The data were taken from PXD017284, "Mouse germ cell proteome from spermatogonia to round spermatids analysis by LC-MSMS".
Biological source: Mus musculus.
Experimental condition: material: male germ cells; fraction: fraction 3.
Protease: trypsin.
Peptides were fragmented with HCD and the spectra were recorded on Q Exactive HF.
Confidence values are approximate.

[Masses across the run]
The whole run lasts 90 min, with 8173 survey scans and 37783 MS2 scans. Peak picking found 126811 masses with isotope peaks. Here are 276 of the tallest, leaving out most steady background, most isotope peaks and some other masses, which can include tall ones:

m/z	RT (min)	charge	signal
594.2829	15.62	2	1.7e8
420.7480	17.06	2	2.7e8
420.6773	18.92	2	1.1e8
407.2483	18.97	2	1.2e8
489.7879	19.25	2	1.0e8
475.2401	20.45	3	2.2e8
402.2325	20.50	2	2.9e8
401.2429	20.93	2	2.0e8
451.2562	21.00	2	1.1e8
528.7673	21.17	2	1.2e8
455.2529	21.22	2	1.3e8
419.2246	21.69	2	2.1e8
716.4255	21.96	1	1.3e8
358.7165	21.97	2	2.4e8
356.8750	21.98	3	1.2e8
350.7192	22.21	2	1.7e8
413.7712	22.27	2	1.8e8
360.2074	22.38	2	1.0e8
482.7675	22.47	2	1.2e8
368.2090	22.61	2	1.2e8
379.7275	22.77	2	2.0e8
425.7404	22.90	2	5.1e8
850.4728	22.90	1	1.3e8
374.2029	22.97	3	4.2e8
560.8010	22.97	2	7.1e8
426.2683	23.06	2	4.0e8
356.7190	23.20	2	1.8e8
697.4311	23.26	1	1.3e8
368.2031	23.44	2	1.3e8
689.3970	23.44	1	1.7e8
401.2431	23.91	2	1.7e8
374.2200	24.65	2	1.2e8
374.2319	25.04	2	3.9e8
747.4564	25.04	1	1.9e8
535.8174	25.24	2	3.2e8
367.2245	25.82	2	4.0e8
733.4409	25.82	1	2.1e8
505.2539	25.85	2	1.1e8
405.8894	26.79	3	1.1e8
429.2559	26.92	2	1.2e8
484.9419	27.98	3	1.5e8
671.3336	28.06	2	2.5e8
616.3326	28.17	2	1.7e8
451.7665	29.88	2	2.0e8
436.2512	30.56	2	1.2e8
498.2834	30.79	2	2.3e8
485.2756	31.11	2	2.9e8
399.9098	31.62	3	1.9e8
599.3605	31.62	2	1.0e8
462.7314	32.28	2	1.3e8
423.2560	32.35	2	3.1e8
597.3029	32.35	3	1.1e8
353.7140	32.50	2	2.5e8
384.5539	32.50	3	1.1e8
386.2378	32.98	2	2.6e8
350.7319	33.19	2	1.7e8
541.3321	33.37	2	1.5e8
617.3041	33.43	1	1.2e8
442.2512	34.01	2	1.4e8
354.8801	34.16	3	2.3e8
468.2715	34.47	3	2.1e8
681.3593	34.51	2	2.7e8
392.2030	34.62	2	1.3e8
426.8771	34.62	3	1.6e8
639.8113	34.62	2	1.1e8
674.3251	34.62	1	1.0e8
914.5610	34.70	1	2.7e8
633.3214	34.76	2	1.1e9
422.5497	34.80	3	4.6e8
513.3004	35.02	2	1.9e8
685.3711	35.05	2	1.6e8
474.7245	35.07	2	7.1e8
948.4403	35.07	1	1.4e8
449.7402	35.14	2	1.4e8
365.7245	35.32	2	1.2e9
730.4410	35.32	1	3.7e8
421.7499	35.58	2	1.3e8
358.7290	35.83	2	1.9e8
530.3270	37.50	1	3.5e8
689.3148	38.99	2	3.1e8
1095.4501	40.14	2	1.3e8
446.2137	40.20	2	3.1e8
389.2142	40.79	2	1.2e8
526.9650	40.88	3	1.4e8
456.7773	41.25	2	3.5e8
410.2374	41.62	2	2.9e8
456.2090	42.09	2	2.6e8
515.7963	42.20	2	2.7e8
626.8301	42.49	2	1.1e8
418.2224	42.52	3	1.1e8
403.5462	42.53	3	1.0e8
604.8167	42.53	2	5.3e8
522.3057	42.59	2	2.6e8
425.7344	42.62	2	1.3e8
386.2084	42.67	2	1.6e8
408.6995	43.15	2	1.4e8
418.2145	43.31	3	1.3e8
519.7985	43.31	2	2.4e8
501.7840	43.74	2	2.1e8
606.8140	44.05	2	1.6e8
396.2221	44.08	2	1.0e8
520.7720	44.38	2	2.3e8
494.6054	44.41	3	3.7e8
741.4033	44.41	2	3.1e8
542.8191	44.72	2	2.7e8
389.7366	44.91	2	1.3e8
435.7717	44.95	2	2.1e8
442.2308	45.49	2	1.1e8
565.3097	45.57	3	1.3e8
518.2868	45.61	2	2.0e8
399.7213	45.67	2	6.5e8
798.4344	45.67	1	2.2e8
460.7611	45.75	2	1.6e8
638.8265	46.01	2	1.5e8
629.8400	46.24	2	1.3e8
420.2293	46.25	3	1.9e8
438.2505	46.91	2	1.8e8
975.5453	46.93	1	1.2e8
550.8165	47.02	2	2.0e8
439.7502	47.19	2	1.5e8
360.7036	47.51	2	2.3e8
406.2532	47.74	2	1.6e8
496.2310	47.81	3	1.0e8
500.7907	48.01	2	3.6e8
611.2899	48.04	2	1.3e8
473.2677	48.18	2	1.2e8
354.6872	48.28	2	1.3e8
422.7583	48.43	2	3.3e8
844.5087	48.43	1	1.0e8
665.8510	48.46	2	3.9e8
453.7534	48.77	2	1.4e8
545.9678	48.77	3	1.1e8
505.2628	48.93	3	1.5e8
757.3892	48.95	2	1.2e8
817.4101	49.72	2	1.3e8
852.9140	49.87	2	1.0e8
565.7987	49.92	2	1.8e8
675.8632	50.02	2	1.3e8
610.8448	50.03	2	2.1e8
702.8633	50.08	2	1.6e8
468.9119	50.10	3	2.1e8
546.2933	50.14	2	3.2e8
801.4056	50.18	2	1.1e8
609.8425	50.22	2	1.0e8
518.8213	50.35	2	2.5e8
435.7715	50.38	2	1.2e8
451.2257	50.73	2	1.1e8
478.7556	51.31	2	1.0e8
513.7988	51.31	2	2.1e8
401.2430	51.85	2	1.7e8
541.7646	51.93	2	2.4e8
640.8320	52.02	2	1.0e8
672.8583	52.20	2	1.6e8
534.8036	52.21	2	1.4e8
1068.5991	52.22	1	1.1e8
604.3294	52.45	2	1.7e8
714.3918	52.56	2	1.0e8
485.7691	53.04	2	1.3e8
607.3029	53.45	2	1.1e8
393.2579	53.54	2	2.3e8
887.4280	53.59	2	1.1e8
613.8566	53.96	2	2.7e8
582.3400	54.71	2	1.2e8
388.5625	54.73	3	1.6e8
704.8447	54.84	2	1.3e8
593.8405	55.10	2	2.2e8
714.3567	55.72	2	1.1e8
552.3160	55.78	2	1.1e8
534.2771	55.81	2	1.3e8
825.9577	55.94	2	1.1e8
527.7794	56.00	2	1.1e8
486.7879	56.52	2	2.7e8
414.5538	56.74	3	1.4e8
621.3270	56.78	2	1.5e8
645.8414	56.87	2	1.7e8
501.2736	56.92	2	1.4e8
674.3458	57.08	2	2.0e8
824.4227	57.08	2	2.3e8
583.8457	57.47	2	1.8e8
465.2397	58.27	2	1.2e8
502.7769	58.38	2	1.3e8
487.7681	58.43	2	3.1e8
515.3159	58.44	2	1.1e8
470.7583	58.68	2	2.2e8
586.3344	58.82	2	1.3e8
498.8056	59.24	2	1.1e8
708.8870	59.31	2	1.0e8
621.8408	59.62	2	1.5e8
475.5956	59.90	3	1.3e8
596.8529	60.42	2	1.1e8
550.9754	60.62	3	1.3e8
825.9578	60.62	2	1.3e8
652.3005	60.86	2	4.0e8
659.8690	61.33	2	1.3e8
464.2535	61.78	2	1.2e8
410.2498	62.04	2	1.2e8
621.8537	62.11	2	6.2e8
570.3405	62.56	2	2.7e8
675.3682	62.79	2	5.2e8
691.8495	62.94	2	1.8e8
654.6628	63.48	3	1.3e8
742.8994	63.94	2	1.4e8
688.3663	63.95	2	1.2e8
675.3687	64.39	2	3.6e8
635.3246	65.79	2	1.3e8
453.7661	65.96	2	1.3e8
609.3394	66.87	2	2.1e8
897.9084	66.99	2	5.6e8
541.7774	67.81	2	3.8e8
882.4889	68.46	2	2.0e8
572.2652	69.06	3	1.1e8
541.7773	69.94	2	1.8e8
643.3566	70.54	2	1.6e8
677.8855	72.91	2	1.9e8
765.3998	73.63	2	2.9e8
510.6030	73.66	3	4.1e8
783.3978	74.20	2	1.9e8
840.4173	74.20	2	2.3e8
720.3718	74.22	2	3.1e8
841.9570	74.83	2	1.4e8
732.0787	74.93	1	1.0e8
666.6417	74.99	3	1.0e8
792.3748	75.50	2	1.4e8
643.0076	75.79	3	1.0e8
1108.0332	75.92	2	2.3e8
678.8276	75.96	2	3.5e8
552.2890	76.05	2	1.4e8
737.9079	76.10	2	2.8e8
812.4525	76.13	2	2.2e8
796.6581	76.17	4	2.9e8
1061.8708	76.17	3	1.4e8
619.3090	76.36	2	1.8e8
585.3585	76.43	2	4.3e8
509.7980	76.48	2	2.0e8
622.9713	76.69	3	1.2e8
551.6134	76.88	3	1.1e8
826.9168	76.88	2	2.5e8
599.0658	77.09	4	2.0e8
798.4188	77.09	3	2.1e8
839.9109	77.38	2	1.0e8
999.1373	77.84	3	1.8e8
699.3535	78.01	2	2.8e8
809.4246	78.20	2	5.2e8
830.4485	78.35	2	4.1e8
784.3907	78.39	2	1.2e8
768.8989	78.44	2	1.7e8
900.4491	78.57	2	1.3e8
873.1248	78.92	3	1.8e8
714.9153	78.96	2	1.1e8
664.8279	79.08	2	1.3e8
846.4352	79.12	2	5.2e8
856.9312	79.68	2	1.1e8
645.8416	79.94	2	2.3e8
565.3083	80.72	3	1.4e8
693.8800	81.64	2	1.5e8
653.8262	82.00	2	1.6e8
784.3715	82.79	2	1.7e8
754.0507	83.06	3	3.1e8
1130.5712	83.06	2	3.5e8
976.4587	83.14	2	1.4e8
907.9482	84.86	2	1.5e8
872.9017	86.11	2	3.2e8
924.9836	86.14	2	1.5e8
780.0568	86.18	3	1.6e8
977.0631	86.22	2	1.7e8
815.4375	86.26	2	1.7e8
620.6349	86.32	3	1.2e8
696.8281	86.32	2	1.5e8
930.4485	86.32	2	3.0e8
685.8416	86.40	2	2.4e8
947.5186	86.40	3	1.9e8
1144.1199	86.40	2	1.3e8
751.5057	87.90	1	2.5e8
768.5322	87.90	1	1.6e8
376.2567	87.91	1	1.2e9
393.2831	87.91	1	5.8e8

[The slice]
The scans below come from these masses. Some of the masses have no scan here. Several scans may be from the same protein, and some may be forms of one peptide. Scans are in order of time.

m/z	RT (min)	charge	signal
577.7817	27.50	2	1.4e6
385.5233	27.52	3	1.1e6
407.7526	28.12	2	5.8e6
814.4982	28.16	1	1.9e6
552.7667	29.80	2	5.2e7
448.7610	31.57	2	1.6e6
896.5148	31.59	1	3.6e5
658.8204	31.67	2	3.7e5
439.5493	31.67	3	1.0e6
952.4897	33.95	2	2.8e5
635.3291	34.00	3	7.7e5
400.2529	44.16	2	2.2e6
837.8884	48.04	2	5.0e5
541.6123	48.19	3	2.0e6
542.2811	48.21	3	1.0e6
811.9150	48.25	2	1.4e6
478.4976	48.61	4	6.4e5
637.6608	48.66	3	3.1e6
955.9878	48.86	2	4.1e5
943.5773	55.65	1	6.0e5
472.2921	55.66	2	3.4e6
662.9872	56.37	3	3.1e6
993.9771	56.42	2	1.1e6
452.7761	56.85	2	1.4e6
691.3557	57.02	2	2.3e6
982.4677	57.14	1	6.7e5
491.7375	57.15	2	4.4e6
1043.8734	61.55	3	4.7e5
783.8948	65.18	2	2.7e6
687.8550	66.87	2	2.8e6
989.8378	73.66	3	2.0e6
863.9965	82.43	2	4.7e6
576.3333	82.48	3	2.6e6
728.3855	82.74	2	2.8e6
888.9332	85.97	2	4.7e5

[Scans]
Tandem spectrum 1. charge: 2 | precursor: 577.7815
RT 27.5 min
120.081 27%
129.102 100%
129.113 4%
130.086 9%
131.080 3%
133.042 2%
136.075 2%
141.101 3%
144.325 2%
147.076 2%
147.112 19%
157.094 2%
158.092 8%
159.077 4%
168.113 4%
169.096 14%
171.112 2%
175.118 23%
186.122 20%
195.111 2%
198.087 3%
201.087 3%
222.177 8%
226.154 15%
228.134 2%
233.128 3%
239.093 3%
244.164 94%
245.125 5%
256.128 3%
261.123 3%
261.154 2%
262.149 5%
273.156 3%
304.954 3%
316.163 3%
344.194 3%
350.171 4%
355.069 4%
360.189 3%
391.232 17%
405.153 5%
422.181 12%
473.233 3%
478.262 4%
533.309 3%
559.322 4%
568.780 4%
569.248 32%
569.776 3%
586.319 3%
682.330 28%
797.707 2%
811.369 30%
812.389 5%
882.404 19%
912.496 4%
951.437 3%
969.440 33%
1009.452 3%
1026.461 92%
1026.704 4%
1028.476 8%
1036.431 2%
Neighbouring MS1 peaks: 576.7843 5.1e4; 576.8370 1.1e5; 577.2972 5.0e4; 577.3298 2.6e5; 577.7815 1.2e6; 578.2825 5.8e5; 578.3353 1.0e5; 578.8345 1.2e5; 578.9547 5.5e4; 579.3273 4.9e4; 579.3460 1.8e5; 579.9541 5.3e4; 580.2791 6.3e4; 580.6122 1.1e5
Assignment: KGSAELFC(+57.02)SR [confident]
From: Zinc finger, MYM domain containing 1 (Zmym1, Q3TJB1)
Fragment annotation: {"immonium F": 120.08, "immonium R": 129.11, "internal SA-28": 131.08, "immonium C(cam)": 133.04, "y1-17": 158.09, "internal SA": 159.08, "b2-18": 168.11, "b2-17": 169.10, "y1": 175.12, "b2": 186.12, "internal AE": 201.09, "y2-17": 245.13, "b3-17": 256.13, "y2": 262.15, "b3": 273.16, "b4": 344.19, "y3-17": 405.15, "y3": 422.18, "b5": 473.23, "precursor-18(2+)": 568.78, "y4": 569.25, "b6": 586.32, "y5": 682.33, "y6": 811.37, "y7": 882.40, "y8-18": 951.44, "y8": 969.44, "y9": 1026.46}

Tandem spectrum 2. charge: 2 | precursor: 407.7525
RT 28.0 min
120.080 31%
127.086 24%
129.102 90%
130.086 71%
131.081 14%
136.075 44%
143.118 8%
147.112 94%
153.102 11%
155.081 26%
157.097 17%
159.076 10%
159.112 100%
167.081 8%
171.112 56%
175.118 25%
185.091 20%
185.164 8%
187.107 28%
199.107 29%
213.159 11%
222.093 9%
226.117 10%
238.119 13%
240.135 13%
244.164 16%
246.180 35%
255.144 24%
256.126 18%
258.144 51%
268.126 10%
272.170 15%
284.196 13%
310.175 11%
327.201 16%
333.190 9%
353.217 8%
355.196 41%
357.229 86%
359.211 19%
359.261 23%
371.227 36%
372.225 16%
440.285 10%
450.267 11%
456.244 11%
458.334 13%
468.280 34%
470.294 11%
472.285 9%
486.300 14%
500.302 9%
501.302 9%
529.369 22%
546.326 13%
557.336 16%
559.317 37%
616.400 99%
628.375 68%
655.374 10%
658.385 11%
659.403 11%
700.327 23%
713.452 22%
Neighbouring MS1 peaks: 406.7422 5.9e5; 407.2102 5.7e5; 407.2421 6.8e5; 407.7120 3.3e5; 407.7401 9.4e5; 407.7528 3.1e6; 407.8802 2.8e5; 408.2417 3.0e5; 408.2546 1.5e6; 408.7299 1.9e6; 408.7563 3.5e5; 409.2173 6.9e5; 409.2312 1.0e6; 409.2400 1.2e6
Assignment: TPSAVLVK [confident]
From: Zinc finger, MYM domain containing 1 (Zmym1, Q3TJB1)
Fragment annotation: {"y1-18": 129.10, "y1-17": 130.09, "y1": 147.11, "a2": 171.11, "b2": 199.11, "internal PSA-18": 238.12, "y2": 246.18, "internal PSA": 256.13, "a3": 258.14, "b3-18": 268.13, "internal AVL": 284.20, "internal PSAV": 355.20, "y7(2+)": 357.23, "y3": 359.26, "internal SAVL": 371.23, "b5": 456.24, "y4": 458.33, "internal PSAVL": 468.28, "y5": 529.37, "y6": 616.40, "y7": 713.45}

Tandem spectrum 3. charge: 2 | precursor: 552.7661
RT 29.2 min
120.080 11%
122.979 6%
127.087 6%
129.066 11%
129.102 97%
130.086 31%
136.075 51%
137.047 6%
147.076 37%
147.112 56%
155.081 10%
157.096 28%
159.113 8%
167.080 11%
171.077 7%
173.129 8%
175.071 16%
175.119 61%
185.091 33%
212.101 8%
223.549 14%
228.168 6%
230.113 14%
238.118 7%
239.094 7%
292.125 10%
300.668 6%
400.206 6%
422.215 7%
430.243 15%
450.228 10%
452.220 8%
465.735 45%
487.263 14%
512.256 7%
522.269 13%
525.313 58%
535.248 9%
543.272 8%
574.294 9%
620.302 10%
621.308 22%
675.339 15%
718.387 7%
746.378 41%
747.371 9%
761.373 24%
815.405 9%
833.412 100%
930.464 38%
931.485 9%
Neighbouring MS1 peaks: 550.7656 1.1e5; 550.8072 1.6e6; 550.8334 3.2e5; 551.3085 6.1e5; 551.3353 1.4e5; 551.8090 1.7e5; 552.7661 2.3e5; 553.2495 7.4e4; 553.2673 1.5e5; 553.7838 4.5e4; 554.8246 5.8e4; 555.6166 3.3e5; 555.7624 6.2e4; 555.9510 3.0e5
Assignment: SSPSATSGPWK [confident]
From: Chromosome alignment-maintaining phosphoprotein 1 (Champ1, Q8K327)
Fragment annotation: {"y1-18": 129.10, "y1-17": 130.09, "a2": 147.08, "y1": 147.11, "b2": 175.07, "y3": 430.24, "y9(2+)": 465.74, "y4": 487.26, "y5": 574.29, "y6": 675.34, "y7": 746.38, "y8-18": 815.41, "y8": 833.41, "y9": 930.46}

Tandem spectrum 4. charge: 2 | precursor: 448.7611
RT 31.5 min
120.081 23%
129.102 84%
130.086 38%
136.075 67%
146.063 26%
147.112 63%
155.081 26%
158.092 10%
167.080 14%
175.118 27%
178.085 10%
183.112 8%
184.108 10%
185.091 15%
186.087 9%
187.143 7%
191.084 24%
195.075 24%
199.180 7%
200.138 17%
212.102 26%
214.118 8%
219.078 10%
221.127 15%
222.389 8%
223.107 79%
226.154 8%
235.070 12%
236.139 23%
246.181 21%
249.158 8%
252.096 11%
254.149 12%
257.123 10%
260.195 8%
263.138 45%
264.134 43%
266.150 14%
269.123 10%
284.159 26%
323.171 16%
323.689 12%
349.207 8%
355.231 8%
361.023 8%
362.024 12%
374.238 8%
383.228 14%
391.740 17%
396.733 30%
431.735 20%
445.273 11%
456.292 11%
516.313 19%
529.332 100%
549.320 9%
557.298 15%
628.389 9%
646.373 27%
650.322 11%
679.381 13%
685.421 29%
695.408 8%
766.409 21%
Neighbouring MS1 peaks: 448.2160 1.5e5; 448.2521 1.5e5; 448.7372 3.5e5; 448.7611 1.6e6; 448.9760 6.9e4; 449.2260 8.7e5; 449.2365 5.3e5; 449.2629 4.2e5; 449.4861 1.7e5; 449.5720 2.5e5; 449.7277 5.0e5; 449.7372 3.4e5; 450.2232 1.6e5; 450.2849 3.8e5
Assignment: NPGVPSVVK [confident]
From: Regulatory-associated protein of mTOR (Rptor, Q8K4Q0)
Fragment annotation: {"y1-18": 129.10, "y1-17": 130.09, "y1": 147.11, "a2": 184.11, "b2-17": 195.08, "b2": 212.10, "y2": 246.18, "b3-17": 252.10, "internal PGV": 254.15, "internal VPS-18": 266.15, "b3": 269.12, "internal VPS": 284.16, "y8-17(2+)": 383.23, "y8(2+)": 391.74, "y5": 529.33, "y7": 685.42}
Probably co-isolated: MSYAANLK/2 at m/z 449.23, with b2 219.08, y2 260.20, y3 374.24, y4 445.27, y5 516.31, y7 766.41

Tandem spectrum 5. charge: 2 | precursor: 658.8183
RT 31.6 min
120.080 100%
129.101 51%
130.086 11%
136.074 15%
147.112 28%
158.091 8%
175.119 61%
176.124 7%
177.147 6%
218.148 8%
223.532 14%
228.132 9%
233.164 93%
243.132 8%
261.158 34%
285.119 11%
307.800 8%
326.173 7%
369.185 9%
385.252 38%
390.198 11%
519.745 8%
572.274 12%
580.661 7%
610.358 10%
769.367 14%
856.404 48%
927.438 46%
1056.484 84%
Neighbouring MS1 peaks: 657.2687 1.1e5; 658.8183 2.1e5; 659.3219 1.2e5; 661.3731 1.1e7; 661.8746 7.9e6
Assignment: FLEASSC(+57.02)HPIR [fairly confident]
From: Ferredoxin-fold anticodon-binding domain-containing protein 1 homolog (Fdxacb1, Q3UY23)
Fragment annotation: {"immonium F": 120.08, "y1-17": 158.09, "y1": 175.12, "y1 isotope": 176.12, "a2": 233.16, "internal LE": 243.13, "b2": 261.16, "y3": 385.25, "b3": 390.20, "y9-18(2+)": 519.75, "y6": 769.37, "y7": 856.40, "y8": 927.44, "y9": 1056.48}

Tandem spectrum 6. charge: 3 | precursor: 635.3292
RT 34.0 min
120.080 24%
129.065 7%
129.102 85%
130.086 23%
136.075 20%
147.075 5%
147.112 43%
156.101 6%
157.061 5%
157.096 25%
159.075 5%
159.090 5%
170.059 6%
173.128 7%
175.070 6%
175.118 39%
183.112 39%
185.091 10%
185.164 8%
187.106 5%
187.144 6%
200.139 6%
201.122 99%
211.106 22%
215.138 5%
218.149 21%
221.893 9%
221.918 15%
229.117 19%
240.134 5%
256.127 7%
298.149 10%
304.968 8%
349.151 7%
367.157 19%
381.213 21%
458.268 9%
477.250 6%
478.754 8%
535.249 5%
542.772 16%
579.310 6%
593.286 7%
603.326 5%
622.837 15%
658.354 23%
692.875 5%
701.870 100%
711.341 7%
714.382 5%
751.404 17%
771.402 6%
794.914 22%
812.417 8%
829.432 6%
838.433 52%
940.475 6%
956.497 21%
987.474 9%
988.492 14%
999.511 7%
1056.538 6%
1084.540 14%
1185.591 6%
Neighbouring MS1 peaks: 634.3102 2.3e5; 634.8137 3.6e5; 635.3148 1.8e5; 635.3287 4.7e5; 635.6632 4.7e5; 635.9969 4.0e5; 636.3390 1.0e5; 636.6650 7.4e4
Assignment: EVSSVSASSIQSQRPSVR [fairly confident]
From: WD repeat-containing protein 90 (Wdr90, Q6ZPG2)
Fragment annotation: {"internal SS-28": 147.08, "internal SS-18": 157.06, "internal PS-28": 157.10, "internal SA": 159.08, "internal SS": 175.07, "y1": 175.12, "internal PS": 185.09, "internal VS": 187.11, "a2": 201.12, "b2-18": 211.11, "b2": 229.12, "y4": 458.27, "y11(2+)": 622.84, "y12(2+)": 658.35, "y13(2+)": 701.87, "y14(2+)": 751.40, "y15(2+)": 794.91, "y16-18(2+)": 829.43, "y16(2+)": 838.43}

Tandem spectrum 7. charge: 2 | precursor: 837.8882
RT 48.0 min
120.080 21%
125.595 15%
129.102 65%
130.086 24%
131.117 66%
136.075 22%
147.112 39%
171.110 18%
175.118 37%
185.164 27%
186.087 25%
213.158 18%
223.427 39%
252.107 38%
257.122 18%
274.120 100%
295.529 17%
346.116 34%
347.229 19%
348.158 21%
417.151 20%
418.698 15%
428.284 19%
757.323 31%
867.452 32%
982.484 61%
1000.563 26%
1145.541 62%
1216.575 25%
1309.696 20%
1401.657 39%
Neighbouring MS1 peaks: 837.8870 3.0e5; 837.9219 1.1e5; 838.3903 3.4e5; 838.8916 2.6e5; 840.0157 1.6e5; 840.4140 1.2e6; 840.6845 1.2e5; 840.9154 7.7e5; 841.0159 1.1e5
Assignment: IC(+57.02)GQAYDSATNFTVK [confident]
From: Zinc finger, MYM domain containing 1 (Zmym1, Q3TJB1)
Fragment annotation: {"immonium F": 120.08, "y1-18": 129.10, "y1-17": 130.09, "immonium Y": 136.08, "y1": 147.11, "internal GQ": 186.09, "internal GQA": 257.12, "b2": 274.12, "internal C(+57.02)GQ": 346.12, "y3": 347.23, "internal C(+57.02)GQA": 417.15, "y8": 867.45, "y9": 982.48, "y10": 1145.54, "y11": 1216.58, "y13": 1401.66}

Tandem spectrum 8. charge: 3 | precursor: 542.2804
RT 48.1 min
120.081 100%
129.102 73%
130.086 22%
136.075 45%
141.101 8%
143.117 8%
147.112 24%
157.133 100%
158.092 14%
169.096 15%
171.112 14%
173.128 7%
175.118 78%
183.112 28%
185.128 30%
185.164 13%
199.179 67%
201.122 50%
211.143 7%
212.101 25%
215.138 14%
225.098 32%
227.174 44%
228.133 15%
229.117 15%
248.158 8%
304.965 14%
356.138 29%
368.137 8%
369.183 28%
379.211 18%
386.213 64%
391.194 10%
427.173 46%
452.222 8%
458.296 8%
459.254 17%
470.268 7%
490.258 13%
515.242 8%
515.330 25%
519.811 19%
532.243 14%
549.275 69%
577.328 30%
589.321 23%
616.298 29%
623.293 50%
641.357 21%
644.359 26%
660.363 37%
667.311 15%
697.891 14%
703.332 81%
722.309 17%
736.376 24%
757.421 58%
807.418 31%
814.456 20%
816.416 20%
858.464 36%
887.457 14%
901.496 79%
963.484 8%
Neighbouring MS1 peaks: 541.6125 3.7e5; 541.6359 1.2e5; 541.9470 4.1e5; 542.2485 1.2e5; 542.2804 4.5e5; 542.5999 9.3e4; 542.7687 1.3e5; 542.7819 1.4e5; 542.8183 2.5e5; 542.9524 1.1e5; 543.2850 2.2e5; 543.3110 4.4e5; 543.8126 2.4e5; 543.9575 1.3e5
Assignment: SHMAPVLALSTEPNR via the M+2 peak [confident]
From: WD repeat-containing protein 90 (Wdr90, Q6ZPG2)
Fragment annotation: {"y1-17": 158.09, "y1": 175.12, "b2": 225.10, "b3": 356.14, "y3-17": 369.18, "y3": 386.21, "b4": 427.17, "y5": 616.30, "b6": 623.29, "y6": 703.33, "b7": 736.38, "b8": 807.42, "y7": 816.42, "y8": 887.46}

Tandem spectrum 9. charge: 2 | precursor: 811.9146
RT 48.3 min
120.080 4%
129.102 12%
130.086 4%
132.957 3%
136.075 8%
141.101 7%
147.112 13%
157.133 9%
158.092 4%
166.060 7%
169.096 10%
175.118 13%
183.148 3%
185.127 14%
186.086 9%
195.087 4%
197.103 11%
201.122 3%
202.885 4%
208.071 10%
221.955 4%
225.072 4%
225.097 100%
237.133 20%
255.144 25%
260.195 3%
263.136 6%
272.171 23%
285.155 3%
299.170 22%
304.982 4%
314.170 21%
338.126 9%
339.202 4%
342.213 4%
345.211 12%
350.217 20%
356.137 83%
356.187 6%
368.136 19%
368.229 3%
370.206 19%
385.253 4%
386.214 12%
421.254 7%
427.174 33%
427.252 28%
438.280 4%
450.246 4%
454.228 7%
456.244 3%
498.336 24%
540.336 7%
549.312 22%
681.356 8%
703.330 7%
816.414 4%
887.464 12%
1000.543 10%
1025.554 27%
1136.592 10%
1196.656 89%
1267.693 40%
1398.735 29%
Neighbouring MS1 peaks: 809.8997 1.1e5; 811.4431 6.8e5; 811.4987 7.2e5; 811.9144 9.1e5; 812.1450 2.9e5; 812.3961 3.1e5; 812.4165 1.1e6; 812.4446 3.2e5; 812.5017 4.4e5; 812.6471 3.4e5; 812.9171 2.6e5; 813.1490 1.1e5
Assignment: SHMAPVLALSTEPNR [fairly confident]
From: WD repeat-containing protein 90 (Wdr90, Q6ZPG2)
Fragment annotation: {"internal AP-28": 141.10, "internal LA-28": 157.13, "y1-17": 158.09, "internal AP": 169.10, "y1": 175.12, "internal LA": 185.13, "a2": 197.10, "internal LS": 201.12, "b2": 225.10, "b3-18": 338.13, "b3": 356.14, "y3": 386.21, "b4": 427.17, "y6": 703.33, "y7": 816.41, "y8": 887.46, "y9": 1000.54, "y11": 1196.66, "y12": 1267.69, "y13": 1398.74}

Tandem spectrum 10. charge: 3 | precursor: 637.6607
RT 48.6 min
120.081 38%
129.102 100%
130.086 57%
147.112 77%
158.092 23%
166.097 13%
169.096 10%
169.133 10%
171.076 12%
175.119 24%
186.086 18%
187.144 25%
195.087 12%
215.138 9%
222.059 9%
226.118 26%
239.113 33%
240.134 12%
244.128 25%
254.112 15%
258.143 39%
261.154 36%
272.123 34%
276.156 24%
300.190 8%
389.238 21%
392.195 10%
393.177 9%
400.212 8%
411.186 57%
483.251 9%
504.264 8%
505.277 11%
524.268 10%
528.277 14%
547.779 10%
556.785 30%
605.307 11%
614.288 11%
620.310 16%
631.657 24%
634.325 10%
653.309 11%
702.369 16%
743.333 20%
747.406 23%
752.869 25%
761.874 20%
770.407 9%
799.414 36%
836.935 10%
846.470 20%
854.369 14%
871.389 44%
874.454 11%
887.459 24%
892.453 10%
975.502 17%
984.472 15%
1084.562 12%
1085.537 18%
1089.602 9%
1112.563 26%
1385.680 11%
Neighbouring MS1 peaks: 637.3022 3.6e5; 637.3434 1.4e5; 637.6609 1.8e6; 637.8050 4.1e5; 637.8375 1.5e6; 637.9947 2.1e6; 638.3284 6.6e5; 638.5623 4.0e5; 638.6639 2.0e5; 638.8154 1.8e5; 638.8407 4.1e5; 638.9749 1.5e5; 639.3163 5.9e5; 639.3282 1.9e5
Assignment: HTQIRPTMFPPTDLEK [confident]
From: RNA cytosine C(5)-methyltransferase NSUN2 (Nsun2, Q1HFZ0)
Fragment annotation: {"immonium F": 120.08, "y1-18": 129.10, "y1-17": 130.09, "y1": 147.11, "b2": 239.11, "y2-18": 258.14, "y2": 276.16, "y3": 389.24, "y7(2+)": 400.21, "internal PPTD": 411.19, "b8(2+)": 483.25, "y4": 504.26, "internal PPTDL": 524.27, "b9-18(2+)": 547.78, "b9(2+)": 556.79, "y5": 605.31, "precursor-18(3+)": 631.66, "internal PPTDLE": 653.31, "y6": 702.37, "b13-18(2+)": 752.87, "b13(2+)": 761.87, "y7": 799.41, "y14(2+)": 836.94, "y15(2+)": 887.46, "a9": 1084.56, "b9": 1112.56}

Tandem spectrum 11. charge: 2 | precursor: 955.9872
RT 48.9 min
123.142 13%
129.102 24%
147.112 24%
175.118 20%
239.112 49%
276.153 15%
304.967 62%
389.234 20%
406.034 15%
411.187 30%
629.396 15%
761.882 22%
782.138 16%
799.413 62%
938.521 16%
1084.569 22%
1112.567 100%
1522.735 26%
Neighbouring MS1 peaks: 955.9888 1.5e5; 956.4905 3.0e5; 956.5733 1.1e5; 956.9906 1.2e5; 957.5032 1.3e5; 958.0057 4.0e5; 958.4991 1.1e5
Same neutral mass as scan 10, in a different charge state and at about the same time. Shared peaks include that scan's b2, b9, y1, y2, y3 and y7.
Assignment: HTQIRPTMFPPTDLEK [fairly confident]
From: RNA cytosine C(5)-methyltransferase NSUN2 (Nsun2, Q1HFZ0)
Fragment annotation: {"y1-18": 129.10, "y1": 147.11, "b2": 239.11, "y2": 276.15, "y3": 389.23, "internal PPTD": 411.19, "y7": 799.41, "a9": 1084.57, "b9": 1112.57, "b13": 1522.74}

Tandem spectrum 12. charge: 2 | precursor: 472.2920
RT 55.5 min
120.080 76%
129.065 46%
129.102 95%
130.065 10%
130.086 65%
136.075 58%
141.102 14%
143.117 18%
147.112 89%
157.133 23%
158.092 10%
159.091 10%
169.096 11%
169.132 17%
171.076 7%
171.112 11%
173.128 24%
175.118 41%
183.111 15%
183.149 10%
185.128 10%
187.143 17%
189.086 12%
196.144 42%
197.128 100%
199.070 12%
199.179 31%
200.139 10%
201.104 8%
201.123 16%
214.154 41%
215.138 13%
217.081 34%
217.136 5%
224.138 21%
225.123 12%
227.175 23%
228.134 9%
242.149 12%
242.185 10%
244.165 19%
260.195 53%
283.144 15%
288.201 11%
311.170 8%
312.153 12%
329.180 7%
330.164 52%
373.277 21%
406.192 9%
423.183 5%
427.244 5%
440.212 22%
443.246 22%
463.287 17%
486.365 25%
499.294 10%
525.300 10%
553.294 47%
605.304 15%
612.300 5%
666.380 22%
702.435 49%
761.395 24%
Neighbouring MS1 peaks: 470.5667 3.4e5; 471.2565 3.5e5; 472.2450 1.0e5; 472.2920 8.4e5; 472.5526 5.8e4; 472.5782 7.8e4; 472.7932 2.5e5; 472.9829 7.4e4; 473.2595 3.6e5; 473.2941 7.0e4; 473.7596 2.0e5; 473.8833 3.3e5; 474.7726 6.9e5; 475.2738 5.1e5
Assignment: QISELLLK [confident]
From: Zinc finger, MYM domain containing 1 (Zmym1, Q3TJB1)
Fragment annotation: {"y1-18": 129.10, "y1-17": 130.09, "y1": 147.11, "a2": 214.15, "b2-18": 224.14, "b2-17": 225.12, "b2": 242.15, "y2-18": 242.19, "y2": 260.20, "b3-18": 311.17, "b3-17": 312.15, "b3": 329.18, "internal ISE": 330.16, "y3": 373.28, "b4-18": 440.21, "internal ISEL": 443.25, "precursor-18(2+)": 463.29, "y4": 486.37, "b5-18": 553.29, "b6-18": 666.38, "y6": 702.44}

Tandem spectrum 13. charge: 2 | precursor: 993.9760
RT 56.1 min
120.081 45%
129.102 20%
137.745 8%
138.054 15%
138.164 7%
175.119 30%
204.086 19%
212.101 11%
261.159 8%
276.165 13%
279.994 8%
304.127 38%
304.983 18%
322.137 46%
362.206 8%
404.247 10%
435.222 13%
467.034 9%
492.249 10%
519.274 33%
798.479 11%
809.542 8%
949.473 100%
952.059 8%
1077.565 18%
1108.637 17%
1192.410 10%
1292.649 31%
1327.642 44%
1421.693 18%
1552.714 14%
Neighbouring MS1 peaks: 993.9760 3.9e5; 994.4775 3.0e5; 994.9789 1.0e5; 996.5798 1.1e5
Assignment: SSFIMESQKPNVFSETR [confident]
From: Chromosome alignment-maintaining phosphoprotein 1 (Champ1, Q8K327)
Fragment annotation: {"immonium F": 120.08, "y1": 175.12, "internal PN": 212.10, "internal FI": 261.16, "y2": 276.17, "b3-18": 304.13, "b3": 322.14, "b4": 435.22, "y4": 492.25, "y8": 949.47, "y9": 1077.57, "y11": 1292.65, "y12": 1421.69, "y13": 1552.71}

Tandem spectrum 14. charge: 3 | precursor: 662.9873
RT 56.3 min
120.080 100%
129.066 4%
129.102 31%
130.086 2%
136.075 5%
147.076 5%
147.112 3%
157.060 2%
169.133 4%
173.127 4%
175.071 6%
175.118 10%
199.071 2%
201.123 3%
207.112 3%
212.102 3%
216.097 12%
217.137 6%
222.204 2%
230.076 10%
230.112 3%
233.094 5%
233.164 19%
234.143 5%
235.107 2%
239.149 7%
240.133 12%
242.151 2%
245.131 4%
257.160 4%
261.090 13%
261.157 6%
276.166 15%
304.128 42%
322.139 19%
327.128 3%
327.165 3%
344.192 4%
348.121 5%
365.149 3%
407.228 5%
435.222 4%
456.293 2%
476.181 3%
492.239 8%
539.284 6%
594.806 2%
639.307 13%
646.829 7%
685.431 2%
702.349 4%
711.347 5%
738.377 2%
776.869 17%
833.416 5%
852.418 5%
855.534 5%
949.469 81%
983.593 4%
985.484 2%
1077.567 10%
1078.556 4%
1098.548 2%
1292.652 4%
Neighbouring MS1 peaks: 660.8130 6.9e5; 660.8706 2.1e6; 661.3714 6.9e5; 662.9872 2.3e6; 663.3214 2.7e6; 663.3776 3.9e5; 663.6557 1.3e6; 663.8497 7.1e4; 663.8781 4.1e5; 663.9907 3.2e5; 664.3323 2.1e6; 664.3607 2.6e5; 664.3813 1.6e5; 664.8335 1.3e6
The same neutral mass as scan 13, in a different charge state and at about the same time. The peaks in common include that scan's b3, b4, y1, y2, y4, y8, y9 and y11.
Assignment: SSFIMESQKPNVFSETR [confident]
From: Chromosome alignment-maintaining phosphoprotein 1 (Champ1, Q8K327)
Fragment annotation: {"immonium F": 120.08, "a2": 147.08, "b2-18": 157.06, "b2": 175.07, "y1": 175.12, "internal SF-28": 207.11, "internal PN": 212.10, "internal SQ": 216.10, "internal IM-28": 217.14, "internal ME-28": 233.09, "internal FI-28": 233.16, "internal SF": 235.11, "internal IM": 245.13, "internal QK": 257.16, "internal ME": 261.09, "internal FI": 261.16, "y2": 276.17, "b3-18": 304.13, "b3": 322.14, "internal SQK": 344.19, "internal MES": 348.12, "a4": 407.23, "b4": 435.22, "internal MESQ": 476.18, "y4": 492.24, "y9(2+)": 539.28, "y10-17(2+)": 594.81, "y5": 639.31, "y11(2+)": 646.83, "y12-18(2+)": 702.35, "y12(2+)": 711.35, "y6": 738.38, "y13(2+)": 776.87, "y14(2+)": 833.42, "y7": 852.42, "y8": 949.47, "y9": 1077.57, "y11": 1292.65}

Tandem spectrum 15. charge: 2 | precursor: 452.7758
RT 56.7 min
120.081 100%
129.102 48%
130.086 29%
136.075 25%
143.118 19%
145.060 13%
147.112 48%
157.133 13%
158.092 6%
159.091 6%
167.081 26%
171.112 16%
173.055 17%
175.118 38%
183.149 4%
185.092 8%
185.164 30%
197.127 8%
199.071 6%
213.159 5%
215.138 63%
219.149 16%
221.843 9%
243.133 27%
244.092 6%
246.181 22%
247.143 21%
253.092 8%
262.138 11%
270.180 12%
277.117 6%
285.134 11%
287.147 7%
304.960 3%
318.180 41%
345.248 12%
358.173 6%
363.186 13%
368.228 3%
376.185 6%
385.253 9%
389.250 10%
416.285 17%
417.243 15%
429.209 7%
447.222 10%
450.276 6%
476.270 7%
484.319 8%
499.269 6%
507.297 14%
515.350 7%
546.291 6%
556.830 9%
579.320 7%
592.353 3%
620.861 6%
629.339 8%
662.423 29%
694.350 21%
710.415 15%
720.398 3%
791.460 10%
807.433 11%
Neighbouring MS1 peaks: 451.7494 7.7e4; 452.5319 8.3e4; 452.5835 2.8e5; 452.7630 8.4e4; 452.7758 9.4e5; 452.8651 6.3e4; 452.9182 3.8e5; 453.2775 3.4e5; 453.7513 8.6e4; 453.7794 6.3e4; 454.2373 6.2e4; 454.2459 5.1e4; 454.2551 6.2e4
Assignment: LEFVAVVK [confident]
From: L antigen family member 3 (Ctag2l1, A3KG45)
Fragment annotation: {"immonium F": 120.08, "y1-18": 129.10, "y1-17": 130.09, "y1": 147.11, "a2": 215.14, "b2": 243.13, "y2": 246.18, "internal VAV": 270.18, "internal FVA": 318.18, "y3": 345.25, "internal EFV-18": 358.17, "internal EFV": 376.19, "y4": 416.29, "internal EFVA": 447.22, "y5": 515.35, "y6": 662.42, "y7": 791.46}

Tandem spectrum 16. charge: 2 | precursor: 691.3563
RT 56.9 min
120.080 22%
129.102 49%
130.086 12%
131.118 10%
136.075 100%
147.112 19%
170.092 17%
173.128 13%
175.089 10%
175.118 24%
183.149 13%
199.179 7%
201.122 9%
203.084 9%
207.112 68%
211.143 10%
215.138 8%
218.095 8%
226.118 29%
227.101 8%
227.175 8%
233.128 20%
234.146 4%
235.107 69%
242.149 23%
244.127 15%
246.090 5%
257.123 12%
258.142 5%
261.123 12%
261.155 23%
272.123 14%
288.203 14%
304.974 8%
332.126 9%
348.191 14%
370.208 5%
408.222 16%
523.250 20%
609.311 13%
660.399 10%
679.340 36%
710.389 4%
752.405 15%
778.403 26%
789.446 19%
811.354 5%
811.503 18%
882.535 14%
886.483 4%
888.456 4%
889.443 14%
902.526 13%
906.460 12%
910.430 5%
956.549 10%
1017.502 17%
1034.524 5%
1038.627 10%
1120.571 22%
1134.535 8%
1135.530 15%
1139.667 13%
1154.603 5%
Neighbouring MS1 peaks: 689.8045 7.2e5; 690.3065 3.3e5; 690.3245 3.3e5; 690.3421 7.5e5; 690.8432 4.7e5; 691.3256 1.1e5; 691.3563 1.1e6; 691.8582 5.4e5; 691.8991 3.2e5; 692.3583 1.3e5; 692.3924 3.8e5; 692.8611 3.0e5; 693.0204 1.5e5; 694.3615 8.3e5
Assignment: AYLQQVGVDFNK [confident]
From: Zinc finger, MYM domain containing 1 (Zmym1, Q3TJB1)
Fragment annotation: {"immonium F": 120.08, "y1-18": 129.10, "y1-17": 130.09, "immonium Y": 136.08, "y1": 147.11, "a2": 207.11, "b2": 235.11, "internal LQ": 242.15, "y2-17": 244.13, "internal QQ": 257.12, "y2": 261.16, "internal GVD": 272.12, "b3": 348.19, "internal LQQ": 370.21, "y3": 408.22, "y4": 523.25, "y6": 679.34, "y7": 778.40, "y8-18": 888.46, "y8-17": 889.44, "y8": 906.46, "y9-17": 1017.50, "y9": 1034.52}

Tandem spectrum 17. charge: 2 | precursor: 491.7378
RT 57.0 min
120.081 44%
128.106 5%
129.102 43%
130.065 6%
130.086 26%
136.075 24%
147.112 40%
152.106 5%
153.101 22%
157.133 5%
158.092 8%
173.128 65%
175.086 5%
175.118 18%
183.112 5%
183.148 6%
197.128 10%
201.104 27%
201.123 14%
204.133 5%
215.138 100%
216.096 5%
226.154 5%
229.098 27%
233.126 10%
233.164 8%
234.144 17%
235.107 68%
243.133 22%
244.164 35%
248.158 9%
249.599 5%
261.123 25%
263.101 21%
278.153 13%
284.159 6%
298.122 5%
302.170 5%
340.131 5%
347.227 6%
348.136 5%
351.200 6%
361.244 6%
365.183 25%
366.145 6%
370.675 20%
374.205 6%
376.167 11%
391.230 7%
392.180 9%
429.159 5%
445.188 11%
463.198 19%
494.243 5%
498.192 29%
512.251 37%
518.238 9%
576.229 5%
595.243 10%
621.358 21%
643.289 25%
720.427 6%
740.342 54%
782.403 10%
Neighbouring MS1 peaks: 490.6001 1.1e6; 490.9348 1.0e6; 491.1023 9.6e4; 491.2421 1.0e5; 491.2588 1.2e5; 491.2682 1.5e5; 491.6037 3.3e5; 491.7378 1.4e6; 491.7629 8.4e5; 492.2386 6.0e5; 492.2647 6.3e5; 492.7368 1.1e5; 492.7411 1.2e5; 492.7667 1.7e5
Assignment: LEPMFSMK [confident]
From: Histone-lysine N-methyltransferase SETDB1 (Setdb1, O88974)
Fragment annotation: {"immonium F": 120.08, "y1-18": 129.10, "y1-17": 130.09, "y1": 147.11, "a2": 215.14, "b2": 243.13, "y2-17": 261.12, "y2": 278.15, "internal MFS-18": 348.14, "y3": 365.18, "internal MFS": 366.15, "y6(2+)": 370.68, "internal PMF": 376.17, "internal PMFS": 463.20, "y4-18": 494.24, "y4": 512.25, "y5": 643.29, "y6": 740.34}

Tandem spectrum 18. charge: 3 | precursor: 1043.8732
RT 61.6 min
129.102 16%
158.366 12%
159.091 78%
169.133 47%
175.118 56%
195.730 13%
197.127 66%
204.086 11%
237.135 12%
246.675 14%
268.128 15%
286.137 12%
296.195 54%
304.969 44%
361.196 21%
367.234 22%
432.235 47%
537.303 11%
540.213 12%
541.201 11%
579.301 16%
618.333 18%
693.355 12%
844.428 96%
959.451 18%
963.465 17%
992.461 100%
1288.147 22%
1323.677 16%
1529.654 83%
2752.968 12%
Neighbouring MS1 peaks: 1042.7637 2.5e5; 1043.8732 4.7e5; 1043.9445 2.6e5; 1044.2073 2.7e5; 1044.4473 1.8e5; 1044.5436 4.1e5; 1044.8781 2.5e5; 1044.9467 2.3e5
Assignment: TSPVVAPTSEPSSPLHTQLLKDPEPAFQR [fairly confident]
From: SLIT-ROBO Rho GTPase-activating protein 2 (Srgap2, Q91Z67)
Fragment annotation: {"y1": 175.12, "b3-18": 268.13, "b3": 286.14, "internal PVV": 296.20, "internal PVVA": 367.23, "y3-18": 432.24, "b6-18": 537.30, "y5": 618.33, "y7": 844.43, "y8": 959.45, "y23(2+)": 1288.15, "y24(2+)": 1323.68}

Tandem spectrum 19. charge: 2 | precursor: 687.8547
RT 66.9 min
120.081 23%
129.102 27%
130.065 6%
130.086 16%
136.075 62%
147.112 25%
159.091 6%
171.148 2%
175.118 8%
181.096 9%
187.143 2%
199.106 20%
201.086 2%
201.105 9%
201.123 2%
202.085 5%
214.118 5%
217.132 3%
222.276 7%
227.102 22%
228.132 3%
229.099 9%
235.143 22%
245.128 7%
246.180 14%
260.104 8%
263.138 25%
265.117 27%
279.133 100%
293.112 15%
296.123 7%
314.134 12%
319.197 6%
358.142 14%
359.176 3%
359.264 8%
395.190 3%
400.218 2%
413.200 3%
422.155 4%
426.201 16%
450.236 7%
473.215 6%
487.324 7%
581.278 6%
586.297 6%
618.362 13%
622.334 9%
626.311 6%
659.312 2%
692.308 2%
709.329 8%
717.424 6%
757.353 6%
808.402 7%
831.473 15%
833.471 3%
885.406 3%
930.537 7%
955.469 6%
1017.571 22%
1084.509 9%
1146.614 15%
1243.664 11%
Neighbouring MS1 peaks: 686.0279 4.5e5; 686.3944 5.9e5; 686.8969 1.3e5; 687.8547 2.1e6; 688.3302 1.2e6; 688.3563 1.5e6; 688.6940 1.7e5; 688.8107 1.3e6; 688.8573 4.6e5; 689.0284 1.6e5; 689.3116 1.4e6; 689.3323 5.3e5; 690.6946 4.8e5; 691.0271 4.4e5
Assignment: MPESVNVMQIVK [confident]
From: Regulatory-associated protein of mTOR (Rptor, Q8K4Q0)
Fragment annotation: {"y1-18": 129.10, "y1-17": 130.09, "y1": 147.11, "a2": 201.11, "b2": 229.10, "y2": 246.18, "internal PES-18": 296.12, "internal PES": 314.13, "b3": 358.14, "y3": 359.26, "internal SVNV": 400.22, "internal PESV": 413.20, "internal NVMQ": 473.22, "y4": 487.32, "y5": 618.36, "y11(2+)": 622.33, "internal PESVNV": 626.31, "y6": 717.42, "b7": 757.35, "y7": 831.47, "y8": 930.54, "y9": 1017.57, "y10": 1146.61, "y11": 1243.66}

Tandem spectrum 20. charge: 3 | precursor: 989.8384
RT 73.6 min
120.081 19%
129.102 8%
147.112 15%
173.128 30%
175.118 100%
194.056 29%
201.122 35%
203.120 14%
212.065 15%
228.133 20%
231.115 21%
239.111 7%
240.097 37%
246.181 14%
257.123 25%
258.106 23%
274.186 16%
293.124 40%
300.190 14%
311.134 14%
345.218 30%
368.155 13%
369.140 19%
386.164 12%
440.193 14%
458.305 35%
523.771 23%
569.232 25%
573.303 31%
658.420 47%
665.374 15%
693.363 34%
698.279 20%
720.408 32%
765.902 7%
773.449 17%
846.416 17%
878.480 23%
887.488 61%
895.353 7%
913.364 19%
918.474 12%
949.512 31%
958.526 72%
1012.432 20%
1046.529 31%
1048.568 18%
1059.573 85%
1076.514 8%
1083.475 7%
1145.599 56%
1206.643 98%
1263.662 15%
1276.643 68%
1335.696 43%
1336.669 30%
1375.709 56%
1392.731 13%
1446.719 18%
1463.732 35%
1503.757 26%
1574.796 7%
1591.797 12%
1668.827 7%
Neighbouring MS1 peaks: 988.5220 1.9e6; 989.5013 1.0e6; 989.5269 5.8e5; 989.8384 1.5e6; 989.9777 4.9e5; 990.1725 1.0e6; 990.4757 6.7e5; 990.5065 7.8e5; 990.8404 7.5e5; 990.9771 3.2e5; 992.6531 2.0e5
Assignment: SLVANAHPQQVMVQQEFTANDSILAVR via the M+1 peak [confident]
From: L antigen family member 3 (Ctag2l1, A3KG45)
Fragment annotation: {"immonium F": 120.08, "a2": 173.13, "y1": 175.12, "b2": 201.12, "internal VM-28": 203.12, "internal QV": 228.13, "internal VM": 231.12, "internal QE-18": 240.10, "internal QQ": 257.12, "internal QE": 258.11, "y2": 274.19, "b3": 300.19, "y3": 345.22, "internal QQE-18": 368.16, "internal QQE": 386.16, "y4": 458.31, "b10(2+)": 523.77, "b11(2+)": 573.30, "y6": 658.42, "b7": 693.36, "y7": 773.45, "y8": 887.49, "b9": 918.47, "y9": 958.53, "b10": 1046.53, "y10": 1059.57, "b11": 1145.60, "y11": 1206.64, "b12": 1276.64, "y12": 1335.70, "b13": 1375.71, "y13-17": 1446.72, "y13": 1463.73, "b14": 1503.76, "y14": 1591.80}

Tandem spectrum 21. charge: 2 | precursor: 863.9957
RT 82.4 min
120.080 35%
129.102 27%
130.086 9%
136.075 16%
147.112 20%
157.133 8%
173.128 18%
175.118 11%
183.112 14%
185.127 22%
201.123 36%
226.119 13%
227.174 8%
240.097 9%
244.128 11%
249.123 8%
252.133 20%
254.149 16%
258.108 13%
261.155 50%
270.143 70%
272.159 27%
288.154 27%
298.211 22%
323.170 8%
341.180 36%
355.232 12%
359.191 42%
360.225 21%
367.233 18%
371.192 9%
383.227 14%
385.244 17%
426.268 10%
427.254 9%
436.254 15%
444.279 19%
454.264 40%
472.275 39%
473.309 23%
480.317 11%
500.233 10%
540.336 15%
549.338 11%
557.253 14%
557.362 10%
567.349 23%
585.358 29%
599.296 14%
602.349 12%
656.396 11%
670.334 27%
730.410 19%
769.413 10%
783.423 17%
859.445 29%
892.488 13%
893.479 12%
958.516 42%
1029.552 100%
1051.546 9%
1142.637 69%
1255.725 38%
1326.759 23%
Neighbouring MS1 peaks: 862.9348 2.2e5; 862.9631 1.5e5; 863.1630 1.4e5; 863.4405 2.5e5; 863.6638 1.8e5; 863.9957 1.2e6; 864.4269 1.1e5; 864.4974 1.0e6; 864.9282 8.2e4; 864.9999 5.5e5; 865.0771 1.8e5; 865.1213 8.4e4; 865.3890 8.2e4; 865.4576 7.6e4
Assignment: LSSLALIAVEQELVNK [confident]
From: Zinc finger, MYM domain containing 1 (Zmym1, Q3TJB1)
Fragment annotation: {"y1-18": 129.10, "y1-17": 130.09, "y1": 147.11, "internal LA-28": 157.13, "a2": 173.13, "b2-18": 183.11, "internal LA": 185.13, "b2": 201.12, "internal LI": 227.17, "internal EQ-18": 240.10, "y2-17": 244.13, "internal SLA-18": 254.15, "internal EQ": 258.11, "y2": 261.16, "b3-18": 270.14, "internal SLA": 272.16, "b3": 288.15, "internal LAL": 298.21, "internal SSLA": 359.19, "y3": 360.23, "internal QEL": 371.19, "b4-18": 383.23, "internal SLAL": 385.24, "a5": 444.28, "b5-18": 454.26, "b5": 472.28, "y4": 473.31, "internal EQEL": 500.23, "a6": 557.36, "b6-18": 567.35, "b6": 585.36, "y5": 602.35, "y6": 730.41, "y7": 859.45, "y8": 958.52, "y9": 1029.55, "y10": 1142.64, "y11": 1255.73, "y12": 1326.76}

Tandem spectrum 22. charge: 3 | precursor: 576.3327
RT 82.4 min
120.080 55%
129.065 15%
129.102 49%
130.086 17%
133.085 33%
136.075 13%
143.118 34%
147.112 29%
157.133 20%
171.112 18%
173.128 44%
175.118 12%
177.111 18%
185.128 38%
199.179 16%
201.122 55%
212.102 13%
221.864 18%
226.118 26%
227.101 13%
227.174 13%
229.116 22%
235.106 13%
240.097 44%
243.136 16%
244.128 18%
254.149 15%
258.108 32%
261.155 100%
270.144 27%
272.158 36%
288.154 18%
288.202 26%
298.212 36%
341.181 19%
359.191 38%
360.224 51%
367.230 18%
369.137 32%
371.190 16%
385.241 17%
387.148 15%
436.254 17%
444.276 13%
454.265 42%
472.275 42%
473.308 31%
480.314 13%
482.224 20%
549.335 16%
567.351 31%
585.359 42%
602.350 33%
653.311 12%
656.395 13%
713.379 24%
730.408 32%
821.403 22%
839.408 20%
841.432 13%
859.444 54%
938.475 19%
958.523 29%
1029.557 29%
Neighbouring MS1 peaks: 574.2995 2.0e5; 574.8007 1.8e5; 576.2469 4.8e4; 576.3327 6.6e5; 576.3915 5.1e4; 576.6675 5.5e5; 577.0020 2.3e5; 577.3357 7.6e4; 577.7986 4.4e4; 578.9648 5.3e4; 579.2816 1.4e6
The same neutral mass as scan 21, in a different charge state and at about the same time. The peaks in common include that scan's y2, y3, y4, y5, y6, y7, y8 and y9.
Assignment: LSSLALIAVEQELVNK [fairly confident]
From: Zinc finger, MYM domain containing 1 (Zmym1, Q3TJB1)
Fragment annotation: {"y1-18": 129.10, "y1-17": 130.09, "internal AV-28": 143.12, "y1": 147.11, "internal LA-28": 157.13, "internal AV": 171.11, "a2": 173.13, "internal LA": 185.13, "internal LI-28": 199.18, "b2": 201.12, "internal LI": 227.17, "internal VE": 229.12, "internal EQ-18": 240.10, "y2-17": 244.13, "internal SLA-18": 254.15, "internal EQ": 258.11, "y2": 261.16, "b3-18": 270.14, "internal SLA": 272.16, "b3": 288.15, "internal LAL": 298.21, "internal SSLA": 359.19, "y3": 360.22, "internal EQE-18": 369.14, "internal QEL": 371.19, "internal SLAL": 385.24, "internal EQE": 387.15, "b5-18": 454.27, "b5": 472.28, "y4": 473.31, "b6-18": 567.35, "b6": 585.36, "y5": 602.35, "y6-17": 713.38, "y6": 730.41, "y7-18": 841.43, "y7": 859.44, "y8": 958.52, "y9": 1029.56}

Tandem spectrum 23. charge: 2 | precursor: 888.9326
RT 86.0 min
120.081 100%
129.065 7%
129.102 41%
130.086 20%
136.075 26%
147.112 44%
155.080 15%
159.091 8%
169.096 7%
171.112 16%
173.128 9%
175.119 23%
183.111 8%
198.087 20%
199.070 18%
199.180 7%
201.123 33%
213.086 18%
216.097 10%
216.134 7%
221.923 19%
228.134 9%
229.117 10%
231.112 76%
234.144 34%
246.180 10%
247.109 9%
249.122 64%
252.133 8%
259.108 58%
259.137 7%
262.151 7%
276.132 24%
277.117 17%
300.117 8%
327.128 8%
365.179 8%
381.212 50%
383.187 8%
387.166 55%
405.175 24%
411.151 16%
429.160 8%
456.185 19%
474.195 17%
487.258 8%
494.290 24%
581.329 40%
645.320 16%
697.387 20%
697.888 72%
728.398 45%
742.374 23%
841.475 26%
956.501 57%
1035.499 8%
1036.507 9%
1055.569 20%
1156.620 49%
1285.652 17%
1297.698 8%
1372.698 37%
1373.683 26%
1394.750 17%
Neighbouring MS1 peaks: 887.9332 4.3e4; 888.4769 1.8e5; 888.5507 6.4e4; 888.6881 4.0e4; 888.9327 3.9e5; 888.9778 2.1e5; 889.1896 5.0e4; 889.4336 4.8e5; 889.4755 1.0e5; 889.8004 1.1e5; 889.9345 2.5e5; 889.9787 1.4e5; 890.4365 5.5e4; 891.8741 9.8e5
Assignment: EFQSETVDIFSLFSK [confident]
From: Zinc finger, MYM domain containing 1 (Zmym1, Q3TJB1)
Fragment annotation: {"immonium F": 120.08, "y1-18": 129.10, "y1-17": 130.09, "y1": 147.11, "internal TV-28": 173.13, "internal TV-18": 183.11, "internal QS-18": 198.09, "internal TV": 201.12, "internal QS": 216.10, "y2-18": 216.13, "internal DI": 229.12, "y2": 234.14, "a2": 249.12, "b2-18": 259.11, "internal FQ": 276.13, "b2": 277.12, "y3": 381.21, "b3-18": 387.17, "b3": 405.18, "b4-18": 474.20, "y4": 494.29, "y5": 581.33, "y6": 728.40, "y13-17(2+)": 742.37, "y7": 841.48, "y8": 956.50, "y9": 1055.57, "y10": 1156.62, "y11": 1285.65, "y12": 1372.70}

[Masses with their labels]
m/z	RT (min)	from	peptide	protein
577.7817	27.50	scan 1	KGSAELFC(+57.02)SR	Zmym1
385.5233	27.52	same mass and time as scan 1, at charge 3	KGSAELFC(+57.02)SR	Zmym1
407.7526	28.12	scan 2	TPSAVLVK	Zmym1
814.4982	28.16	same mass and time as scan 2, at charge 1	TPSAVLVK	Zmym1
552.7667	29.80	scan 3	SSPSATSGPWK	Champ1
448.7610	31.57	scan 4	NPGVPSVVK	Rptor
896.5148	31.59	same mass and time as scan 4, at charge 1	NPGVPSVVK	Rptor
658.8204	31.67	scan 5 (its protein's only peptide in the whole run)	FLEASSC(+57.02)HPIR	Fdxacb1 (rests on one peptide)
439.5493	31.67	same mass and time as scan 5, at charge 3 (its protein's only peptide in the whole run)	FLEASSC(+57.02)HPIR	Fdxacb1 (rests on one peptide)
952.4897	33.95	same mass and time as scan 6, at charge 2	EVSSVSASSIQSQRPSVR	Wdr90
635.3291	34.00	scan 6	EVSSVSASSIQSQRPSVR	Wdr90
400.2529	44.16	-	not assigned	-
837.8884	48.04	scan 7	IC(+57.02)GQAYDSATNFTVK	Zmym1
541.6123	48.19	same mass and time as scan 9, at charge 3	SHMAPVLALSTEPNR	Wdr90
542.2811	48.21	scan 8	SHMAPVLALSTEPNR via the M+2 peak	Wdr90
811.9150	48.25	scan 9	SHMAPVLALSTEPNR	Wdr90
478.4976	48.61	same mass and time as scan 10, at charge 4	HTQIRPTMFPPTDLEK	Nsun2
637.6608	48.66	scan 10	HTQIRPTMFPPTDLEK	Nsun2
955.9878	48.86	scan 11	HTQIRPTMFPPTDLEK	Nsun2
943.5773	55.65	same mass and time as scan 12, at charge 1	QISELLLK	Zmym1
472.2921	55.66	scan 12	QISELLLK	Zmym1
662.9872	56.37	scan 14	SSFIMESQKPNVFSETR	Champ1
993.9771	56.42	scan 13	SSFIMESQKPNVFSETR	Champ1
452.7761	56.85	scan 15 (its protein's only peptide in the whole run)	LEFVAVVK	Ctag2l1 (rests on one peptide)
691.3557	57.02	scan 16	AYLQQVGVDFNK	Zmym1
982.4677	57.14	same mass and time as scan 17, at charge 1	LEPMFSMK	Setdb1
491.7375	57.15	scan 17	LEPMFSMK	Setdb1
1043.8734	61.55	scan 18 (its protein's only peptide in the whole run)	TSPVVAPTSEPSSPLHTQLLKDPEPAFQR	Srgap2 (rests on one peptide)
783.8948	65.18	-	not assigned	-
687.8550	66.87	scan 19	MPESVNVMQIVK	Rptor
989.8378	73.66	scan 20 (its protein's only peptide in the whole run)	SLVANAHPQQVMVQQEFTANDSILAVR via the M+1 peak	Ctag2l1 (rests on one peptide)
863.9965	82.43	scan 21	LSSLALIAVEQELVNK	Zmym1
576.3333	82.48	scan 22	LSSLALIAVEQELVNK	Zmym1
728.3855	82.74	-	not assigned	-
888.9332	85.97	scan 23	EFQSETVDIFSLFSK	Zmym1

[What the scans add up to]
- Scans 1, 2, 7, 12, 16, 21, 22 and 23: 7 peptides of Zinc finger, MYM domain containing 1 (Zmym1, Q3TJB1). These scans cover residues 31-40, 510-517, 540-566, 719-733, 834-841 and 947-962 of its 983 residues.
- Scans 3, 13 and 14: 2 peptides of Chromosome alignment-maintaining phosphoprotein 1 (Champ1, Q8K327). These scans cover residues 315-325 and 471-487 of its 802 residues.
- Scans 4 and 19: 2 peptides of Regulatory-associated protein of mTOR (Rptor, Q8K4Q0). These scans cover residues 1022-1030 and 1243-1254 of its 1335 residues.
- Scans 6, 8 and 9: 2 peptides of WD repeat-containing protein 90 (Wdr90, Q6ZPG2). These scans cover residues 362-379 and 760-774 of its 1874 residues.
- Scans 15 and 20: 2 peptides of L antigen family member 3 (Ctag2l1, A3KG45). These scans cover residues 136-162 and 192-199 of its 208 residues.